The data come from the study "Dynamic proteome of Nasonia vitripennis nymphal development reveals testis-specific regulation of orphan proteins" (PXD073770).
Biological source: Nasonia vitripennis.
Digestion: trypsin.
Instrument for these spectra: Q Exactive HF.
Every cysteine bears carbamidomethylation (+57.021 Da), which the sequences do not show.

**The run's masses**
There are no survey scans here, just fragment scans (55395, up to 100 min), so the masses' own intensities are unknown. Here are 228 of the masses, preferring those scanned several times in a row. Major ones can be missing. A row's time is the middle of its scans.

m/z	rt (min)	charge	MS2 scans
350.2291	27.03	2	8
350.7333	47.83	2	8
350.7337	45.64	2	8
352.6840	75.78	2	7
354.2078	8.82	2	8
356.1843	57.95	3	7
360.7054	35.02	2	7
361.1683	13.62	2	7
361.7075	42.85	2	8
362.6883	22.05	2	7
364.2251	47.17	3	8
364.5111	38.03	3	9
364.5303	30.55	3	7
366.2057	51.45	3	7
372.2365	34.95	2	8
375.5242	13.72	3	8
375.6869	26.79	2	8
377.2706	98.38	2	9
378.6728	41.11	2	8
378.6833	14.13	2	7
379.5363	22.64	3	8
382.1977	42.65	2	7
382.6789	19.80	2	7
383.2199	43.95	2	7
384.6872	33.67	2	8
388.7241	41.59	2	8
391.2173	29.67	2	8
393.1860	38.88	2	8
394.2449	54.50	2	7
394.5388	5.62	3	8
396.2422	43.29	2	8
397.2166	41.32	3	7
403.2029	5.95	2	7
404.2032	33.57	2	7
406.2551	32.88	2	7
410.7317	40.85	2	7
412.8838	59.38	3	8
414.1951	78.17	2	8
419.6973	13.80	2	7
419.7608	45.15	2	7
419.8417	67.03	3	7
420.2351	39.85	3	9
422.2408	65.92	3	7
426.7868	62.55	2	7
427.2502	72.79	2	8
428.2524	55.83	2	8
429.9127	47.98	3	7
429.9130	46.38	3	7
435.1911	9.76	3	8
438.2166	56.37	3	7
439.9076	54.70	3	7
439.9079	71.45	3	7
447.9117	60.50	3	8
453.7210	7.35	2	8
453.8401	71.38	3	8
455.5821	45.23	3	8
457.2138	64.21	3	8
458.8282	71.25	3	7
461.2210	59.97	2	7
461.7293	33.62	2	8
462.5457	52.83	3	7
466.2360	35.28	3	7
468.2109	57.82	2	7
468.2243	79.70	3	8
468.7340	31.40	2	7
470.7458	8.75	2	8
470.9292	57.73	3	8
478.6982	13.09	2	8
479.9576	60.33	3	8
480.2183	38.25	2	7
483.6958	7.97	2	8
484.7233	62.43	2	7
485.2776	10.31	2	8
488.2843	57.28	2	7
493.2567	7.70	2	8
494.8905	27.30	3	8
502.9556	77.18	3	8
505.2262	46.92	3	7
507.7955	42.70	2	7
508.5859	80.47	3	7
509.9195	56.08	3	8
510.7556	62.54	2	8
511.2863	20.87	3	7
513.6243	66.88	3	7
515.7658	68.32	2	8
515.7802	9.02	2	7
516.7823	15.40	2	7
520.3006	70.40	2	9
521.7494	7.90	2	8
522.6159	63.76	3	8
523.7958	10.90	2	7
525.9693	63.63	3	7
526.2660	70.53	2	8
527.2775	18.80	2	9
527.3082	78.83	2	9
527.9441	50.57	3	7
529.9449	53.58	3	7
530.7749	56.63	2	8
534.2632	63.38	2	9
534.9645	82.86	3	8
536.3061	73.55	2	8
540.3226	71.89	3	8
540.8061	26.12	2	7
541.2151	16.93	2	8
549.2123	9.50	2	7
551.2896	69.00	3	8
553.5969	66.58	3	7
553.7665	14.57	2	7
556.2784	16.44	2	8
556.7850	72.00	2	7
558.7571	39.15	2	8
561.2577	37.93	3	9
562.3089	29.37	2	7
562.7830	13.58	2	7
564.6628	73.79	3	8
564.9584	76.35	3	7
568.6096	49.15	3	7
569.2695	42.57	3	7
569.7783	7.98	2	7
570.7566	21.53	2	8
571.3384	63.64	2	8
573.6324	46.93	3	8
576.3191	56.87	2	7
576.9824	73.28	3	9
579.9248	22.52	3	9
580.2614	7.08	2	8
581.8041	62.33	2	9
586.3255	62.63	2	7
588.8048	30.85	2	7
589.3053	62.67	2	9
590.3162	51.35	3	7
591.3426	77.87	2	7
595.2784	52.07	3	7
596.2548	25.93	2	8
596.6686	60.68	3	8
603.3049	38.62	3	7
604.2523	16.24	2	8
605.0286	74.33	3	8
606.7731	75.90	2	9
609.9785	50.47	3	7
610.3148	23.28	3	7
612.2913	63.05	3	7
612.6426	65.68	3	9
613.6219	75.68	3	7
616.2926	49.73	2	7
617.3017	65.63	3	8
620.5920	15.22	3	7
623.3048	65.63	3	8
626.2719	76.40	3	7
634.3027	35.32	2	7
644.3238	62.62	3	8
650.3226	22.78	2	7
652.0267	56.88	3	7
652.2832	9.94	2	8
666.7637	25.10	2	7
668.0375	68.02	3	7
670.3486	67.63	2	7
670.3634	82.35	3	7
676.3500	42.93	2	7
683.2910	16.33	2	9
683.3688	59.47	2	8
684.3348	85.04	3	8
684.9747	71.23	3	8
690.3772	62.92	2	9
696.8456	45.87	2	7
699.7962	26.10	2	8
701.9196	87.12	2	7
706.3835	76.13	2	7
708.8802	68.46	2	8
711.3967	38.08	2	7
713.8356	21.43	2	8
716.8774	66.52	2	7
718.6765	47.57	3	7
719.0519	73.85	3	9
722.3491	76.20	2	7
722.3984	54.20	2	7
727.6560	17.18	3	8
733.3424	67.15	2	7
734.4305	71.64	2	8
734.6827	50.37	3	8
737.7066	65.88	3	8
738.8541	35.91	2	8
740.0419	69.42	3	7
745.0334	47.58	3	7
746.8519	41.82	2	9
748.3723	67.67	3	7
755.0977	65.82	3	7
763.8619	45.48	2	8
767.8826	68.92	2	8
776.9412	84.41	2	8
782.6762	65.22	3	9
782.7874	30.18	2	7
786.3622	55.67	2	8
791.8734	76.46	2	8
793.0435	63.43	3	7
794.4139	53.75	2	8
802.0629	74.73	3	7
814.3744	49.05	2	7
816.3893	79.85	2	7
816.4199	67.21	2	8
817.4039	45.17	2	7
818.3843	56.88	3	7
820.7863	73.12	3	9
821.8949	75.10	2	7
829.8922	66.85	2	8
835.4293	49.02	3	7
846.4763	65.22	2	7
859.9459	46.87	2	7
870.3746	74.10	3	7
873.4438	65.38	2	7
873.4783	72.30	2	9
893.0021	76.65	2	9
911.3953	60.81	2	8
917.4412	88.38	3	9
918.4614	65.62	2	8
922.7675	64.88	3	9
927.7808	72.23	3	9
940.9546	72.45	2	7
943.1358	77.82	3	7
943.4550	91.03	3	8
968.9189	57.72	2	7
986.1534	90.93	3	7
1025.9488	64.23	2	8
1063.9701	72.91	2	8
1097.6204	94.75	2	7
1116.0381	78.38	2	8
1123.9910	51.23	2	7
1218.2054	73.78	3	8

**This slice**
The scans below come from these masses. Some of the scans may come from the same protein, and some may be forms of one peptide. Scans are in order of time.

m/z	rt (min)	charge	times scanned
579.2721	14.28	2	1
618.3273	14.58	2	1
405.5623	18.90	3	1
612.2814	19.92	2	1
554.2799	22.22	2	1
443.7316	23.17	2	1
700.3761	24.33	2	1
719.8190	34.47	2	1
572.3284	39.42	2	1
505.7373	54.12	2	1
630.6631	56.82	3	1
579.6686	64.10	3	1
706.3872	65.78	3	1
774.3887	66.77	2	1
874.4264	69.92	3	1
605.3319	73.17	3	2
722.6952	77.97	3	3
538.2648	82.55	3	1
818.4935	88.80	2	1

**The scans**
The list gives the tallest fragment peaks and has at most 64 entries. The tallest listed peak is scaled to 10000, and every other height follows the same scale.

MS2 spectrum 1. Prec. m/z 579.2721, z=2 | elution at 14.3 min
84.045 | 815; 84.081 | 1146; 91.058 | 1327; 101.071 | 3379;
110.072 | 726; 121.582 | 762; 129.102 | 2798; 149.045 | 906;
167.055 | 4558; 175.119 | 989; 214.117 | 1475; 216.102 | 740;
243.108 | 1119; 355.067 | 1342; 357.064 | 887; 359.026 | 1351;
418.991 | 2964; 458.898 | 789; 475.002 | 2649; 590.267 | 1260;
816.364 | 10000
Candidate: VNQPEPTGCR
Confidence: good, 90%
What each peak is: 84.045 [E-H2O immonium], 101.071 [Q immonium], 175.119 [y1], 214.117 [b2], 590.267 [y5], 816.364 [y7]

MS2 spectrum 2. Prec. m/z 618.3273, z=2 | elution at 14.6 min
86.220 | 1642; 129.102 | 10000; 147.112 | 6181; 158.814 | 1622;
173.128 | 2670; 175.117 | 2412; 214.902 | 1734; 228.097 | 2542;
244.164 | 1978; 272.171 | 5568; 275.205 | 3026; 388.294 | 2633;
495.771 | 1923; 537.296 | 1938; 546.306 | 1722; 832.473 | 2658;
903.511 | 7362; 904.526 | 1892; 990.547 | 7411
Candidate: GSTSADETVIKK
Confidence: firm, 99%
What each peak is: 129.102 [y1-H2O], 147.112 [y1], 228.097 [b3-H2O], 275.205 [y2], 388.294 [y3], 495.771 [y9 2+], 537.296 [y10-H2O 2+], 546.306 [y10 2+], 832.473 [y7], 903.511 [y8], 990.547 [y9]

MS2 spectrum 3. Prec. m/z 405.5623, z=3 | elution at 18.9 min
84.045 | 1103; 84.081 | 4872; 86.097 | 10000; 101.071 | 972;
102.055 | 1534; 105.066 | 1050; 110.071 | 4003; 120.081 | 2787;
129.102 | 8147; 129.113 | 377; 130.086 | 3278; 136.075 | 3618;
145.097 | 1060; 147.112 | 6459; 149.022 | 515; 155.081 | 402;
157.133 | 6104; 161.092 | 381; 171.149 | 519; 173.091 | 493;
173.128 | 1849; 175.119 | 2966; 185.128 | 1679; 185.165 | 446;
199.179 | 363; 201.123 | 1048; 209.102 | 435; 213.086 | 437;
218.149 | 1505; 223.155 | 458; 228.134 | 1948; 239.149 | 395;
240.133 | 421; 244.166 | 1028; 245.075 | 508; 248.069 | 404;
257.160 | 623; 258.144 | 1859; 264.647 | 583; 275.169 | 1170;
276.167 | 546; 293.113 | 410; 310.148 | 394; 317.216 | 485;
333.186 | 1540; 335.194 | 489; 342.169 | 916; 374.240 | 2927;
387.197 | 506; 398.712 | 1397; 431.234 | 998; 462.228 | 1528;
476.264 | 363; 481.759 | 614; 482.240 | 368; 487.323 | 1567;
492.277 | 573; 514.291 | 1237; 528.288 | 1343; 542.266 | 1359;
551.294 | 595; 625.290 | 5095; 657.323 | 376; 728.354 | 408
Candidate: LKDEGNALVQK
Confidence: good, 90%
What each peak is: 84.045 [E-H2O immonium], 84.081 [K-NH3 immonium], 86.097 [L/I immonium], 101.071 [Q immonium], 102.055 [E immonium], 129.102 [y1-H2O], 130.086 [y1-NH3], 147.112 [y1], 244.166 [y4 2+], 257.160 [y2-H2O], 258.144 [y2-NH3], 275.169 [y2], 374.240 [y3], 487.323 [y4], 551.294 [y10 2+], 657.323 [b6], 728.354 [b7]

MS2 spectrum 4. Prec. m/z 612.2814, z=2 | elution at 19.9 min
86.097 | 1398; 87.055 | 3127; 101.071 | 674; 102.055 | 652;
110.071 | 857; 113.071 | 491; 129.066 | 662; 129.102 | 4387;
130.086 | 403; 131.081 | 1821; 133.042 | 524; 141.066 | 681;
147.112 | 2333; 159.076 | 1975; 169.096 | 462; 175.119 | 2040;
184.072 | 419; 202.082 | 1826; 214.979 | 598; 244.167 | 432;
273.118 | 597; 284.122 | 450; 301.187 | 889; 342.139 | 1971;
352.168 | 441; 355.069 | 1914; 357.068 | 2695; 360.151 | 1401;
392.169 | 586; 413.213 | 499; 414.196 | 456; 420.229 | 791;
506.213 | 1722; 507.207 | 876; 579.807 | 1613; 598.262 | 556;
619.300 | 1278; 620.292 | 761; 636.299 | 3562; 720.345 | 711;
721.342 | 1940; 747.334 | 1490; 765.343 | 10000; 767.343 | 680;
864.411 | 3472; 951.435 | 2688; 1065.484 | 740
Candidate: ASNSVESECIK
Confidence: firm, 99%
What each peak is: 86.097 [L/I immonium], 87.055 [N immonium], 102.055 [E immonium], 129.102 [y1-H2O], 130.086 [y1-NH3], 131.081 [a2], 133.042 [C(cam) immonium], 141.066 [b2-H2O], 147.112 [y1], 159.076 [b2], 184.072 [int SN-H2O], 202.082 [int SN], 273.118 [b3], 342.139 [b4-H2O], 360.151 [b4], 420.229 [y3], 636.299 [y5], 747.334 [y6-H2O], 765.343 [y6], 864.411 [y7], 951.435 [y8], 1065.484 [y9]

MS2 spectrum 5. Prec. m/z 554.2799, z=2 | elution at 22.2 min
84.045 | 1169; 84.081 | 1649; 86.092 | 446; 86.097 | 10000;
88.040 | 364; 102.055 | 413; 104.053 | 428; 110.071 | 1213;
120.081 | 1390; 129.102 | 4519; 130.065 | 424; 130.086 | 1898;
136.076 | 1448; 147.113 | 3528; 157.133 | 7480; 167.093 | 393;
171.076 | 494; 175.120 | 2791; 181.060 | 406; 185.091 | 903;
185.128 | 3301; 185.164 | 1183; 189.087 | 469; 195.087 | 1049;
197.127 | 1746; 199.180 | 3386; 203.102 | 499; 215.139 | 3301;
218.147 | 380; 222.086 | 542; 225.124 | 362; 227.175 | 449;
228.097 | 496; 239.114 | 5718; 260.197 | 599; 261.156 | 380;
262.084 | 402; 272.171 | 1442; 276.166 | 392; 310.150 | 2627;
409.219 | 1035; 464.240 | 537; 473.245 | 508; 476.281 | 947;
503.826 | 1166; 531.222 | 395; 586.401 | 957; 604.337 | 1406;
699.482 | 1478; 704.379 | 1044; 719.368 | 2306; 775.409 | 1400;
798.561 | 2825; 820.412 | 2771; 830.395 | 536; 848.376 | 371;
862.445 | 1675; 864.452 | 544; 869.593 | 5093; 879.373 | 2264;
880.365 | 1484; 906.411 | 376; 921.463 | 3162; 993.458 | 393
Against scan 2, the neutral mass is about 128.09 Da lighter. The peaks in common include that scan's y1. Moved by the same mass: that scan's y3 to 260.197 (y2 here), y7 to 704.379 (y6 here), y8 to 775.409 (y7 here), y9 to 862.445 (y8 here).
Candidate: GSTSADETVIK
Confidence: good, 85%
Other candidates: anything else (speculative, 15%)
What each peak is: 84.045 [E-H2O immonium], 84.081 [K-NH3 immonium], 86.097 [L/I immonium], 88.040 [D immonium], 102.055 [E immonium], 129.102 [y1-H2O], 130.086 [y1-NH3], 147.113 [y1], 228.097 [b3-H2O], 260.197 [y2], 473.245 [y9-H2O 2+], 704.379 [y6], 775.409 [y7], 848.376 [b9], 862.445 [y8]
Another precursor seems to contribute: THAVIVALKR, charge 2, m/z 554.35; its peaks: 175.120 [y1], 239.114 [b2], 310.150 [b3], 409.219 [b4], 586.401 [y5], 699.482 [y6], 869.593 [y8]

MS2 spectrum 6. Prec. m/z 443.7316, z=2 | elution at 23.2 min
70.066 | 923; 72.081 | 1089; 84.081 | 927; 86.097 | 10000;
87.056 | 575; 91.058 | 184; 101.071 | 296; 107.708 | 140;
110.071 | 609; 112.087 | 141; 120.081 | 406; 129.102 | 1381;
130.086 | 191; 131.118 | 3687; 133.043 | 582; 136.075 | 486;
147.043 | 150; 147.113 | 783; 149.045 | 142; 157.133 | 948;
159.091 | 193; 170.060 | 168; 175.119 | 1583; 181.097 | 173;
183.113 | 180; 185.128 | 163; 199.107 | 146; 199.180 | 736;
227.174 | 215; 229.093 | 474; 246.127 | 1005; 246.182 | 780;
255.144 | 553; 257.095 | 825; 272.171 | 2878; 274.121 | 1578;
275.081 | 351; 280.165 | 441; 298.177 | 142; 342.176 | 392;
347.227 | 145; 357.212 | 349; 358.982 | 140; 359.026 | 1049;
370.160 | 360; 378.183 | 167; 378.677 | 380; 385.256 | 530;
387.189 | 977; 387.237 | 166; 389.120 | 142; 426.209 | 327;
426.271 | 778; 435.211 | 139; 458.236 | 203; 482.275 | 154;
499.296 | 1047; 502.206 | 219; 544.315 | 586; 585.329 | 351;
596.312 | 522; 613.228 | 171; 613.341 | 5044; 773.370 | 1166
Candidate: LCNNLPR
Confidence: firm, 99%
What each peak is: 70.066 [P immonium], 86.097 [L/I immonium], 87.056 [N immonium], 112.087 [R-NH3 immonium], 133.043 [C(cam) immonium], 175.119 [y1], 229.093 [int NN], 246.127 [a2], 255.144 [y2-NH3], 272.171 [y2], 274.121 [b2], 275.081 [int CN], 342.176 [int NNL], 378.677 [y6-NH3 2+], 385.256 [y3], 387.189 [y6 2+], 389.120 [int CNN], 482.275 [y4-NH3], 499.296 [y4], 502.206 [b4], 596.312 [y5-NH3], 613.341 [y5], 773.370 [y6]

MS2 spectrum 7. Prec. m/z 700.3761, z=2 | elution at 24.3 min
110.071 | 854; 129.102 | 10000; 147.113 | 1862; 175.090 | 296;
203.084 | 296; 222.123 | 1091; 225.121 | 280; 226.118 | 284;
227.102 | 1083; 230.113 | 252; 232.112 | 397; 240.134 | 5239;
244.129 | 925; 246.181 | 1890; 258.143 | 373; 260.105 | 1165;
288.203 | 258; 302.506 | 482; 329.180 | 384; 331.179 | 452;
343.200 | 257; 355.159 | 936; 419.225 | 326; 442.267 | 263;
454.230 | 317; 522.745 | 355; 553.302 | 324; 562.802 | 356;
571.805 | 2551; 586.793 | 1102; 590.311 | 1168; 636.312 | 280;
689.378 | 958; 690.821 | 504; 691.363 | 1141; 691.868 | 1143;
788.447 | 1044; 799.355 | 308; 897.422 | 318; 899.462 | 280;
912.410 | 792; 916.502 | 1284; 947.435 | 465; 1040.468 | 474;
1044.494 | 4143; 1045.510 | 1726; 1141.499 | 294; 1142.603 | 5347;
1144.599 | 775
Candidate: EKPEQVVTQDVK
Confidence: firm, 99%
What each peak is: 129.102 [y1-H2O], 147.113 [y1], 227.102 [int PE], 230.113 [int TQ], 240.134 [b2-H2O], 246.181 [y2], 258.143 [b2], 329.180 [int VTQ], 343.200 [y3-H2O], 355.159 [int PEQ], 454.230 [int PEQV], 562.802 [y10-H2O 2+], 571.805 [y10 2+], 590.311 [y5], 689.378 [y6], 691.363 [precursor-H2O 2+], 691.868 [precursor-NH3 2+], 788.447 [y7], 916.502 [y8], 1142.603 [y10]

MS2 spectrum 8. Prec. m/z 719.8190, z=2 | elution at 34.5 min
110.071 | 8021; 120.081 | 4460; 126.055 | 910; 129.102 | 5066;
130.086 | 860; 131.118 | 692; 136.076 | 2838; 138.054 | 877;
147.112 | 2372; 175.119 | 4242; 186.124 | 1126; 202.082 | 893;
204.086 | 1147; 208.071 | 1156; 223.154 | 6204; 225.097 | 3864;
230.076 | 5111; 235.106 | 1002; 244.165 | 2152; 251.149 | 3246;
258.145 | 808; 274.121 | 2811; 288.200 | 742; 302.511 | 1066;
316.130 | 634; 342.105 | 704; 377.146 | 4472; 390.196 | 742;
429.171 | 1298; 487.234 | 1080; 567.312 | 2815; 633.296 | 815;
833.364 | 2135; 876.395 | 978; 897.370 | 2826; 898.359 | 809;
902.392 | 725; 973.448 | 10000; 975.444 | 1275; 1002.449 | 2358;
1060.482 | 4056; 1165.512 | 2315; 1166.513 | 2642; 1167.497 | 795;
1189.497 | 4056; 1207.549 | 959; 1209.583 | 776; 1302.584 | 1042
Candidate: LCYTSCSPPEPK
Confidence: good, 85%
Other candidates: anything else (speculative, 15%)
What each peak is: 129.102 [y1-H2O], 130.086 [y1-NH3], 136.076 [Y immonium], 147.112 [y1], 244.165 [y2], 274.121 [b2], 567.312 [y5], 1002.449 [y9], 1165.512 [y10], 1166.513 [y10 13C]

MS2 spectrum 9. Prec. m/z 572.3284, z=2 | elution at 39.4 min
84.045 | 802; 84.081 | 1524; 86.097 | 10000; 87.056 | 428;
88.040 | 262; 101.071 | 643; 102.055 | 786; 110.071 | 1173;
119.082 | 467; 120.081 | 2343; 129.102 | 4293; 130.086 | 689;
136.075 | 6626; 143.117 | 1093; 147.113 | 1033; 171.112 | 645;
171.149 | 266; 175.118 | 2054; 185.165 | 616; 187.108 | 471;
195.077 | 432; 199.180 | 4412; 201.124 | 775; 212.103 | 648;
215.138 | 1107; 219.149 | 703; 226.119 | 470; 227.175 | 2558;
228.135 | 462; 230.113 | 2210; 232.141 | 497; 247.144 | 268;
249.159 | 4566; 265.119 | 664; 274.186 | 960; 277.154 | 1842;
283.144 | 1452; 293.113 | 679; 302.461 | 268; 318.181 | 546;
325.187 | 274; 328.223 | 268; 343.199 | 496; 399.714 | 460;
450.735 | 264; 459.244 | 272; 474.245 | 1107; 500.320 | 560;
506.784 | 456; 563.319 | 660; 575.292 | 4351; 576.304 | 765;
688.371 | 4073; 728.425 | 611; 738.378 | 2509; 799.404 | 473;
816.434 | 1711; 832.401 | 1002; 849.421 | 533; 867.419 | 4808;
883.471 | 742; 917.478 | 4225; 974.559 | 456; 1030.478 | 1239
Candidate: LLTQLTNQGR
Confidence: firm, 99%
What each peak is: 84.045 [Q-NH3 immonium], 86.097 [L/I immonium], 87.056 [N immonium], 101.071 [Q immonium], 175.118 [y1], 199.180 [a2], 212.103 [int TQ-H2O], 215.138 [int LT], 227.175 [b2], 230.113 [int TQ], 232.141 [y2], 325.187 [int LTQ-H2O], 328.223 [b3], 343.199 [int LTQ], 399.714 [y7-H2O 2+], 450.735 [y8-NH3 2+], 459.244 [y8 2+], 474.245 [y4], 506.784 [y9-H2O 2+], 563.319 [precursor-H2O 2+], 575.292 [y5], 688.371 [y6], 799.404 [y7-NH3], 816.434 [y7], 917.478 [y8]

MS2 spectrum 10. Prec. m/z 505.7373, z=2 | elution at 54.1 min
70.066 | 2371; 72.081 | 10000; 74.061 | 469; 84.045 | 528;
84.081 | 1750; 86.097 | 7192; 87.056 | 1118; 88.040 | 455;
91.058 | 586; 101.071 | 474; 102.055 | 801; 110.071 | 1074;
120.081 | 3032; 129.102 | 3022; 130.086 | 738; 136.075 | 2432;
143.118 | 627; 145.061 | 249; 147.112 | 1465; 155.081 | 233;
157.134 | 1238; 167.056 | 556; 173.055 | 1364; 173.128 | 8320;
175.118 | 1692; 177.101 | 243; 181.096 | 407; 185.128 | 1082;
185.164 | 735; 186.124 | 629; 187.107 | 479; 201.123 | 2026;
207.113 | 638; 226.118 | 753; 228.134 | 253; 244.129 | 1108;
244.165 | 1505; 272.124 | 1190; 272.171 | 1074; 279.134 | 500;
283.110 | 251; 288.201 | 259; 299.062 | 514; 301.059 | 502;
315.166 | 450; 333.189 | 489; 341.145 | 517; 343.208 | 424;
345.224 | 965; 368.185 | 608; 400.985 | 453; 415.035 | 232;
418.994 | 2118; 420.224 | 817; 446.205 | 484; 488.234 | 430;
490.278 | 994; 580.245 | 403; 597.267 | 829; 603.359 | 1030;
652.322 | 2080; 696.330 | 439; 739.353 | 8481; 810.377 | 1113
Candidate: DGVSFCGLR
Confidence: good, 90%
What each peak is: 72.081 [V immonium], 86.097 [L/I immonium], 88.040 [a1], 120.081 [F immonium], 145.061 [a2], 173.055 [b2], 175.118 [y1], 187.107 [int VS], 244.129 [a3], 272.124 [b3], 288.201 [y2], 341.145 [b4-H2O], 345.224 [y3], 652.322 [y5], 739.353 [y6]

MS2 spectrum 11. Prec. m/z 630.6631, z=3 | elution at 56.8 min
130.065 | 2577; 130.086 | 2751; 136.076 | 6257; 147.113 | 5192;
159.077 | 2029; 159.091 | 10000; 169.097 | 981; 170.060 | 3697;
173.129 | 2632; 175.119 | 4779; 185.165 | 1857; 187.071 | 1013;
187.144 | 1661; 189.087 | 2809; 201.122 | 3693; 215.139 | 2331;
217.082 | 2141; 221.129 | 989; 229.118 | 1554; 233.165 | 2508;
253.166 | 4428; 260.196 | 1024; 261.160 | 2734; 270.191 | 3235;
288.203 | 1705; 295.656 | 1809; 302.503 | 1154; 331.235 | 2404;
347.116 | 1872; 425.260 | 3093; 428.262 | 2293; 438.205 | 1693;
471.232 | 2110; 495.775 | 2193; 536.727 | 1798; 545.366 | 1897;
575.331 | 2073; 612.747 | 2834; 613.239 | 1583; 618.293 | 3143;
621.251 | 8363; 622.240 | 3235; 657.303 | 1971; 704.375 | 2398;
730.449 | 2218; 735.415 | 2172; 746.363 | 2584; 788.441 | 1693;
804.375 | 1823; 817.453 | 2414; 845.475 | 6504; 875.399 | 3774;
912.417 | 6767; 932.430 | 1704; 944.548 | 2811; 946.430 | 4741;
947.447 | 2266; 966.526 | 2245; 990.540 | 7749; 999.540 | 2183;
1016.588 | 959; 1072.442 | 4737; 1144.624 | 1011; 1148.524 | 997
Candidate: ARENFQEAVDNATIAIK
Confidence: firm, 99%
What each peak is: 130.086 [y1-NH3], 147.113 [y1], 260.196 [y2], 331.235 [y3], 438.205 [b7 2+], 471.232 [b4], 545.366 [y5], 618.293 [b5], 730.449 [y7], 746.363 [b6], 845.475 [y8], 875.399 [b7], 944.548 [y9], 946.430 [b8], 1144.624 [y11]

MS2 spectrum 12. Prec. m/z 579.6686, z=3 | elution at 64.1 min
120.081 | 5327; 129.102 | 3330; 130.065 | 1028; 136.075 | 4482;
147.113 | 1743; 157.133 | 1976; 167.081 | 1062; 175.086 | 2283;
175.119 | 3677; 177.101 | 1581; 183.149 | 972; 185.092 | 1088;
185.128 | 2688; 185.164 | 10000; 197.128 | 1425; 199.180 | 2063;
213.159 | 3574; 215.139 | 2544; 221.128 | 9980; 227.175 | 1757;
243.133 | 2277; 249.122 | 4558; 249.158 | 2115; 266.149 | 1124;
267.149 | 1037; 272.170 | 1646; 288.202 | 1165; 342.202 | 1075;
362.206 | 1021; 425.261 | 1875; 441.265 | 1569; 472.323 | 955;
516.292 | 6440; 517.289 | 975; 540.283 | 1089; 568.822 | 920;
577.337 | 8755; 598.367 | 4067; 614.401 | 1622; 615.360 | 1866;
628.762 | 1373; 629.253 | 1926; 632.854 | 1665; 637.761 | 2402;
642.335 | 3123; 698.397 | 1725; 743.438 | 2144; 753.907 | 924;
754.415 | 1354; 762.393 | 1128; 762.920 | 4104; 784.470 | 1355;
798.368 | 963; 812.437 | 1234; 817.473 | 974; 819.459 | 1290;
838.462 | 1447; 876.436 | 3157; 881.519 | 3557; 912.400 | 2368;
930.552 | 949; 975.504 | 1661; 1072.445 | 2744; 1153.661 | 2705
Candidate: VLELEPANKEAAALLR
Confidence: firm, 99%
What each peak is: 175.119 [y1], 185.164 [a2], 213.159 [b2], 288.202 [y2], 342.202 [b3], 472.323 [y4], 568.822 [y11-NH3 2+], 577.337 [y11 2+], 614.401 [y6], 632.854 [y12-H2O 2+], 698.397 [y13 2+], 743.438 [y7], 753.907 [y14-H2O 2+], 754.415 [y14-NH3 2+], 762.920 [y14 2+], 819.459 [y15 2+], 1153.661 [y11]

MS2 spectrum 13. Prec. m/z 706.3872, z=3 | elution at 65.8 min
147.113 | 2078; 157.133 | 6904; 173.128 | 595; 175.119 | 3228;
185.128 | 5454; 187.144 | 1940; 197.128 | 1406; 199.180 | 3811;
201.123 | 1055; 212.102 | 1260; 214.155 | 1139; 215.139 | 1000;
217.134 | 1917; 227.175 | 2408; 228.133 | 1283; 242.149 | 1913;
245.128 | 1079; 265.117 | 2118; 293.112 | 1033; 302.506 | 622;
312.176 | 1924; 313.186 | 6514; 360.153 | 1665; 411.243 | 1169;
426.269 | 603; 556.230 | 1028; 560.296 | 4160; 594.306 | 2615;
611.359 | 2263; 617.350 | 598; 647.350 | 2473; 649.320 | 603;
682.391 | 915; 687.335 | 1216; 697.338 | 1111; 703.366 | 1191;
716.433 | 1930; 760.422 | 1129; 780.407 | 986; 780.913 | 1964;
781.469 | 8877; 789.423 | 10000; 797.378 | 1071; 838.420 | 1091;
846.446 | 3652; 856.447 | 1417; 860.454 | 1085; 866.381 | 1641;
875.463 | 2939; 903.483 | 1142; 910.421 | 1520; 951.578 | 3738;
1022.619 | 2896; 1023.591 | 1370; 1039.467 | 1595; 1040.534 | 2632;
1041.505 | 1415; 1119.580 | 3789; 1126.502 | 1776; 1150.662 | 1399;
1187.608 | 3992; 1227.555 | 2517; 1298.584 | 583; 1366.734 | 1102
Candidate: ALQINPNSEQAGIGLSLVHR
Confidence: firm, 99%
What each peak is: 157.133 [a2], 173.128 [int LS-CO], 175.119 [y1], 185.128 [b2], 201.123 [int LS], 212.102 [int NP], 214.155 [int LQ-CO], 228.133 [int IN], 242.149 [int LQ], 312.176 [y2], 313.186 [b3], 411.243 [y3], 426.269 [b4], 611.359 [y5], 780.407 [y15-H2O 2+], 780.913 [y15-NH3 2+], 781.469 [y7], 789.423 [y15 2+], 846.446 [y16 2+], 951.578 [y9], 1022.619 [y10], 1150.662 [y11], 1366.734 [y13]
Another precursor seems to contribute: LATSENFEELMK, charge 2, m/z 706.34; its peaks: 147.113 [y1], 649.320 [y5], 1039.467 [y8], 1126.502 [y9], 1227.555 [y10], 1298.584 [y11]

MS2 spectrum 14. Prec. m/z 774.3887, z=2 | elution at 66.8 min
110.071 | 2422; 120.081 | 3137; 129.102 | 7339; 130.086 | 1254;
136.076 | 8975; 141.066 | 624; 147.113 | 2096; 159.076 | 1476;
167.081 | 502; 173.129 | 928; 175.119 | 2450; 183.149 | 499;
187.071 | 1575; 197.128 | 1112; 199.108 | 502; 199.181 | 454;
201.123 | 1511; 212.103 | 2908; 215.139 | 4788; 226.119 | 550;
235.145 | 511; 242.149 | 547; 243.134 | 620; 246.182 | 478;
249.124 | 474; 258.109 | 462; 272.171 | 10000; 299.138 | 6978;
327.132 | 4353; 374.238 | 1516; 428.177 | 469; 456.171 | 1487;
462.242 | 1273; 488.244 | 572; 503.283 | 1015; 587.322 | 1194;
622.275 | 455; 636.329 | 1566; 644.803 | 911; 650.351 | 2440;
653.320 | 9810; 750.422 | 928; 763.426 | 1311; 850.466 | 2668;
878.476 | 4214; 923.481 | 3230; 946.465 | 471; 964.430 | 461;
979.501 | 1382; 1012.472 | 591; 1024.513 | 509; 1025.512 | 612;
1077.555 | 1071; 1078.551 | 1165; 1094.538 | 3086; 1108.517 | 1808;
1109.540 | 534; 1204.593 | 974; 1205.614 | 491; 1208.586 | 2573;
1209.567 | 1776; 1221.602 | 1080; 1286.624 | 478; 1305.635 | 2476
Candidate: EIPNDESIFEGAVK
Confidence: good, 90%
What each peak is: 120.081 [F immonium], 129.102 [y1-H2O], 130.086 [y1-NH3], 147.113 [y1], 215.139 [a2], 243.134 [b2], 246.182 [y2], 258.109 [int EGA], 327.132 [int PND], 374.238 [y4], 456.171 [int PNDE], 503.283 [y5], 644.803 [y12-NH3 2+], 650.351 [y6], 653.320 [y12 2+], 850.466 [y8], 979.501 [y9], 1094.538 [y10], 1208.586 [y11], 1305.635 [y12]

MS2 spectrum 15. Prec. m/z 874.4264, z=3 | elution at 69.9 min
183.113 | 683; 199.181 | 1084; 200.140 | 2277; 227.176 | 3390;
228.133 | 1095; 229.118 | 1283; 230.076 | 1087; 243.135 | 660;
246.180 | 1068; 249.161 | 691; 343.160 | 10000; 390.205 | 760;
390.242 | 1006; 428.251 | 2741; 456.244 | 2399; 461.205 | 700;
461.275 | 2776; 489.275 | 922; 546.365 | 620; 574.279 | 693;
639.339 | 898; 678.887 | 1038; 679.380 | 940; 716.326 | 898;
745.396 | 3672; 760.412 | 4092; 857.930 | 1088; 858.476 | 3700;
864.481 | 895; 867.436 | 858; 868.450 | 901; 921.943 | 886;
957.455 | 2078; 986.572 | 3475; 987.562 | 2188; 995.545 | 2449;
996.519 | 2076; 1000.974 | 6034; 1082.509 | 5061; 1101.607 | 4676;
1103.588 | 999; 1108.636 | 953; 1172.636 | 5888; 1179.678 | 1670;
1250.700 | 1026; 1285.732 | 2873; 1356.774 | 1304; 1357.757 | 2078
Candidate: IDNLYSAESDCTAAIKLDETYVK selected as M+2
Confidence: firm, 99%
What each peak is: 229.118 [b2], 246.180 [y2], 343.160 [b3], 428.251 [a4], 456.244 [b4], 489.275 [y8-H2O 2+], 639.339 [y5], 867.436 [y7], 921.943 [y16 2+], 957.455 [y17 2+], 995.545 [y8], 1000.974 [y18 2+], 1082.509 [y19 2+], 1108.636 [y9], 1179.678 [y10], 1250.700 [y11]

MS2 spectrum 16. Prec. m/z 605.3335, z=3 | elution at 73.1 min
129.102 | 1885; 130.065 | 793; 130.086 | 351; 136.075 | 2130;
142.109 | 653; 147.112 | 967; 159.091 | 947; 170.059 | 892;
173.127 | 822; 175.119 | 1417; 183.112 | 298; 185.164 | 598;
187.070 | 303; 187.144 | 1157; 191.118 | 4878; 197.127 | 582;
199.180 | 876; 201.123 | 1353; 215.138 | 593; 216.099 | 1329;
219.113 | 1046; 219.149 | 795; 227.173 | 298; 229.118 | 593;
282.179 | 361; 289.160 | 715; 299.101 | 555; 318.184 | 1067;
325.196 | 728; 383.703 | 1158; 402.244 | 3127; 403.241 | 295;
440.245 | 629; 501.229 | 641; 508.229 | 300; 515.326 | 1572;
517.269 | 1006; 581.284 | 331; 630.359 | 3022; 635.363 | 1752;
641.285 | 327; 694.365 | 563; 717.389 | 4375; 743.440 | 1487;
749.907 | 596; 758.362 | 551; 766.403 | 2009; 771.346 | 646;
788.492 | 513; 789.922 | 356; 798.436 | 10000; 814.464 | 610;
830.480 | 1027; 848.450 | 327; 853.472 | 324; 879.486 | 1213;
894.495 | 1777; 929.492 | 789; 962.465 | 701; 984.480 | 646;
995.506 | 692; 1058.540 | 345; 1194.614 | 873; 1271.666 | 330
Candidate: AFPARPVNMLLSDINR
Confidence: good, 90%
What each peak is: 175.119 [y1], 191.118 [a2], 219.113 [b2], 289.160 [y2], 325.196 [int PAR], 402.244 [y3], 517.269 [y4], 635.363 [int PARPVN], 717.389 [y6], 749.907 [y13 2+], 789.922 [y14-NH3 2+], 798.436 [y14 2+], 830.480 [y7], 853.472 [b8], 1058.540 [y9-NH3], 1271.666 [y11]
Another precursor seems to contribute: ADKADGTVEDALDILNR, charge 3, m/z 605.97; its peaks: 187.070 [b2], 501.229 [b5], 515.326 [y4], 630.359 [y5], 743.440 [y6], 758.362 [b8]

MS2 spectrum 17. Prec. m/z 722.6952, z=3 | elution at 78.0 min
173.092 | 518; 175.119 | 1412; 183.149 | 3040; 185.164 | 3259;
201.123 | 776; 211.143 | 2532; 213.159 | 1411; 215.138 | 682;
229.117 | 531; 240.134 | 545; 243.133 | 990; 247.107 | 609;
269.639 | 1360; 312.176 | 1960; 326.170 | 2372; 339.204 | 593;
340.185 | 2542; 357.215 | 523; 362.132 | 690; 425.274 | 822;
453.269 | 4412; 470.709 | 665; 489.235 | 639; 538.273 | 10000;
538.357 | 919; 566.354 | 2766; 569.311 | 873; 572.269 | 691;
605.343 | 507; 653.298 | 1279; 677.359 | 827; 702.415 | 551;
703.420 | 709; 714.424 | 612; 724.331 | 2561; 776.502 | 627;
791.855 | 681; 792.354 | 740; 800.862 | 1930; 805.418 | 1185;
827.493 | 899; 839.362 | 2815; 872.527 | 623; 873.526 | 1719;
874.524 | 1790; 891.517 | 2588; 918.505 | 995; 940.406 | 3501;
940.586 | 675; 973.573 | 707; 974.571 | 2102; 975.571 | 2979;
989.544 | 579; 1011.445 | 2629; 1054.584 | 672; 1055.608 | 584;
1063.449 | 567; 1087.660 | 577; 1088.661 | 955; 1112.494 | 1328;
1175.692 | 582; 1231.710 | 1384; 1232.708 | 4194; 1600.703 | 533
Candidate: LPIEIPLDYTATDADPEHR
Confidence: firm, 98%
What each peak is: 173.092 [int TA], 175.119 [y1], 183.149 [a2], 201.123 [int LD-CO], 211.143 [b2], 215.138 [int IE-CO], 229.117 [int LD], 243.133 [int IE], 269.639 [y4 2+], 312.176 [y2], 326.170 [int PLD], 340.185 [int PIE], 425.274 [a4], 453.269 [b4], 470.709 [y8 2+], 489.235 [int PLDY], 538.273 [y4], 538.357 [a5], 566.354 [b5], 653.298 [y5], 724.331 [y6], 791.855 [y14-H2O 2+], 792.354 [y14-NH3 2+], 800.862 [y14 2+], 839.362 [y7], 891.517 [b8], 940.406 [y8], 1011.445 [y9], 1054.584 [b9], 1112.494 [y10]

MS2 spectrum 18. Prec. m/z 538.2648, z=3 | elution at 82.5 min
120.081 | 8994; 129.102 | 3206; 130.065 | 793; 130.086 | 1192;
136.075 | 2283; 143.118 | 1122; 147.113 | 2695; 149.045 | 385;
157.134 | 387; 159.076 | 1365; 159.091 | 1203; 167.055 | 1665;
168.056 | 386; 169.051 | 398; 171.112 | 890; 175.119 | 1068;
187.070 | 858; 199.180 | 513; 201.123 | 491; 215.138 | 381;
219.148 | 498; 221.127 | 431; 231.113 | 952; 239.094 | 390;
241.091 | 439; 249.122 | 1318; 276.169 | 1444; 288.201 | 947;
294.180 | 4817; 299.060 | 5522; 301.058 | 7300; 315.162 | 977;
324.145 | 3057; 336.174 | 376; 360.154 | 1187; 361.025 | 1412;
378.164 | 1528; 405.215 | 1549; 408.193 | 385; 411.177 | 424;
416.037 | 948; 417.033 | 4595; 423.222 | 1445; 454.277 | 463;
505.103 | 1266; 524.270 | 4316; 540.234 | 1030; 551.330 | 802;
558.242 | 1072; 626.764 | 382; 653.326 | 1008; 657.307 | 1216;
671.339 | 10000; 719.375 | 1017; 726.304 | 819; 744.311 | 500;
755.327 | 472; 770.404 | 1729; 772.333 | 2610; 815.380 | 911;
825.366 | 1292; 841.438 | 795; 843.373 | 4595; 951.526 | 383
Candidate: WHSFVDAVFTEFK
Confidence: firm, 98%
What each peak is: 120.081 [F immonium], 129.102 [y1-H2O], 130.086 [y1-NH3], 143.118 [int AV-CO], 147.113 [y1], 159.076 [int DA-CO], 159.091 [W immonium], 171.112 [int AV], 187.070 [int DA], 221.127 [int FT-CO], 231.113 [int FT-H2O], 249.122 [int FT], 276.169 [y2-H2O], 294.180 [y2], 324.145 [b2], 336.174 [y5 2+], 360.154 [int FTE-H2O], 378.164 [int FTE], 405.215 [y3-H2O], 411.177 [b3], 423.222 [y3], 524.270 [y4], 540.234 [b4-H2O], 558.242 [b4], 653.326 [y5-H2O], 657.307 [b5], 671.339 [y5], 770.404 [y6], 772.333 [b6], 815.380 [a7], 825.366 [b7-H2O], 841.438 [y7], 843.373 [b7]

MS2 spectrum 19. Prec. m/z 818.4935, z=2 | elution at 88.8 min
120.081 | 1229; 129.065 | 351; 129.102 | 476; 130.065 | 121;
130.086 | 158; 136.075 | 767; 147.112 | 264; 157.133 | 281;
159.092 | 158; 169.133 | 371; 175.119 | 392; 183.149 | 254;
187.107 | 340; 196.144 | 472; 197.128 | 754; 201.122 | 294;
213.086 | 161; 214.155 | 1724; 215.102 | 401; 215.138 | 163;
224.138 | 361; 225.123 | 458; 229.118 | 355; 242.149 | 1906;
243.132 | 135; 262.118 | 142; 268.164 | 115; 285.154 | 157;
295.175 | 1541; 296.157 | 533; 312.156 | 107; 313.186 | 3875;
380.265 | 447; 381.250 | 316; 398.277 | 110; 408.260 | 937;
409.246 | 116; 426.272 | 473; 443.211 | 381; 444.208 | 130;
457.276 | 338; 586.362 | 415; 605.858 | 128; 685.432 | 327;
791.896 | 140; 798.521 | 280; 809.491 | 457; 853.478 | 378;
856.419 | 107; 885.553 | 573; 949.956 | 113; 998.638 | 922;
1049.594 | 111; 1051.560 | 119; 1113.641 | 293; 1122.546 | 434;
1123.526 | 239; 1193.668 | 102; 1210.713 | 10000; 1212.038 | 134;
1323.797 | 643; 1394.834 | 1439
Candidate: QIAIPDLSLVLQLGR
Confidence: firm, 99%
What each peak is: 175.119 [y1], 201.122 [int LS], 213.086 [int PD], 214.155 [a2], 224.138 [b2-H2O], 225.123 [b2-NH3], 229.118 [int DL], 242.149 [b2], 295.175 [b3-H2O], 296.157 [b3-NH3], 313.186 [b3], 398.277 [a4], 408.260 [b4-H2O], 409.246 [b4-NH3], 426.272 [b4], 586.362 [y5], 605.858 [y11 2+], 685.432 [y6], 798.521 [y7], 809.491 [precursor-H2O 2+], 885.553 [y8], 998.638 [y9], 1113.641 [y10], 1193.668 [y11-NH3], 1210.713 [y11], 1323.797 [y12], 1394.834 [y13]

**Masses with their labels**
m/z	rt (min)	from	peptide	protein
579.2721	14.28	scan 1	VNQPEPTGCR	Tyrosinase copper-binding domain-containing protein (A0A7M6UVN2)
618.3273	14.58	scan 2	GSTSADETVIKK	RNA polymerase II-associated protein 3 (A0A7M7H5T5)
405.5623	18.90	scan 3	LKDEGNALVQK	RNA polymerase II-associated protein 3 (A0A7M7H5T5)
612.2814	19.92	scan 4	ASNSVESECIK	RNA polymerase II-associated protein 3 (A0A7M7H5T5)
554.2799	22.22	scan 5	GSTSADETVIK	RNA polymerase II-associated protein 3 (A0A7M7H5T5)
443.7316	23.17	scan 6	LCNNLPR	Tyrosinase copper-binding domain-containing protein (A0A7M6UVN2)
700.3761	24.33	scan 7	EKPEQVVTQDVK	RNA polymerase II-associated protein 3 (A0A7M7H5T5)
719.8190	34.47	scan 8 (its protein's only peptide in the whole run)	LCYTSCSPPEPK	Uncharacterized protein (A0A7M7HFI5) (rests on one peptide)
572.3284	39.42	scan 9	LLTQLTNQGR	Tetratricopeptide repeat protein 37 (A0A7M6UF77)
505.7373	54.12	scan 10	DGVSFCGLR	Tyrosinase copper-binding domain-containing protein (A0A7M6UVN2)
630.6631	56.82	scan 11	ARENFQEAVDNATIAIK	Tetratricopeptide repeat protein 37 (A0A7M6UF77)
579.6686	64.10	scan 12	VLELEPANKEAAALLR	RNA polymerase II-associated protein 3 (A0A7M7H5T5)
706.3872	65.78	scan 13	ALQINPNSEQAGIGLSLVHR	Tetratricopeptide repeat protein 37 (A0A7M6UF77)
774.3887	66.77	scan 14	EIPNDESIFEGAVK	RNA polymerase II-associated protein 3 (A0A7M7H5T5)
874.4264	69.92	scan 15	IDNLYSAESDCTAAIKLDETYVK selected as M+2	RNA polymerase II-associated protein 3 (A0A7M7H5T5)
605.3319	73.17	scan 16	AFPARPVNMLLSDINR	Tyrosinase copper-binding domain-containing protein (A0A7M6UVN2)
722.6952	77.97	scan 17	LPIEIPLDYTATDADPEHR	Tyrosinase copper-binding domain-containing protein (A0A7M6UVN2)
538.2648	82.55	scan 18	WHSFVDAVFTEFK	Tyrosinase copper-binding domain-containing protein (A0A7M6UVN2)
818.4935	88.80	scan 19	QIAIPDLSLVLQLGR	Tyrosinase copper-binding domain-containing protein (A0A7M6UVN2)

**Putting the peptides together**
- Scans 1, 6, 10, 16, 17, 18 and 19: 7 peptides of Tyrosinase copper-binding domain-containing protein (100116823, A0A7M6UVN2). These scans cover residues 61-75, 174-192, 247-253, 280-295, 401-413 and 613-631 of its 691 residues.
- Scans 2, 3, 4, 5, 7, 12, 14 and 15: 8 peptides of RNA polymerase II-associated protein 3 (A0A7M7H5T5). These scans cover residues 129-139, 173-195, 220-235, 450-461, 466-476, 541-554 and 559-570 of its 719 residues.
- Scans 9, 11 and 13: 3 peptides of Tetratricopeptide repeat protein 37 (A0A7M6UF77). These scans cover residues 504-523, 534-543 and 674-690 of its 1302 residues.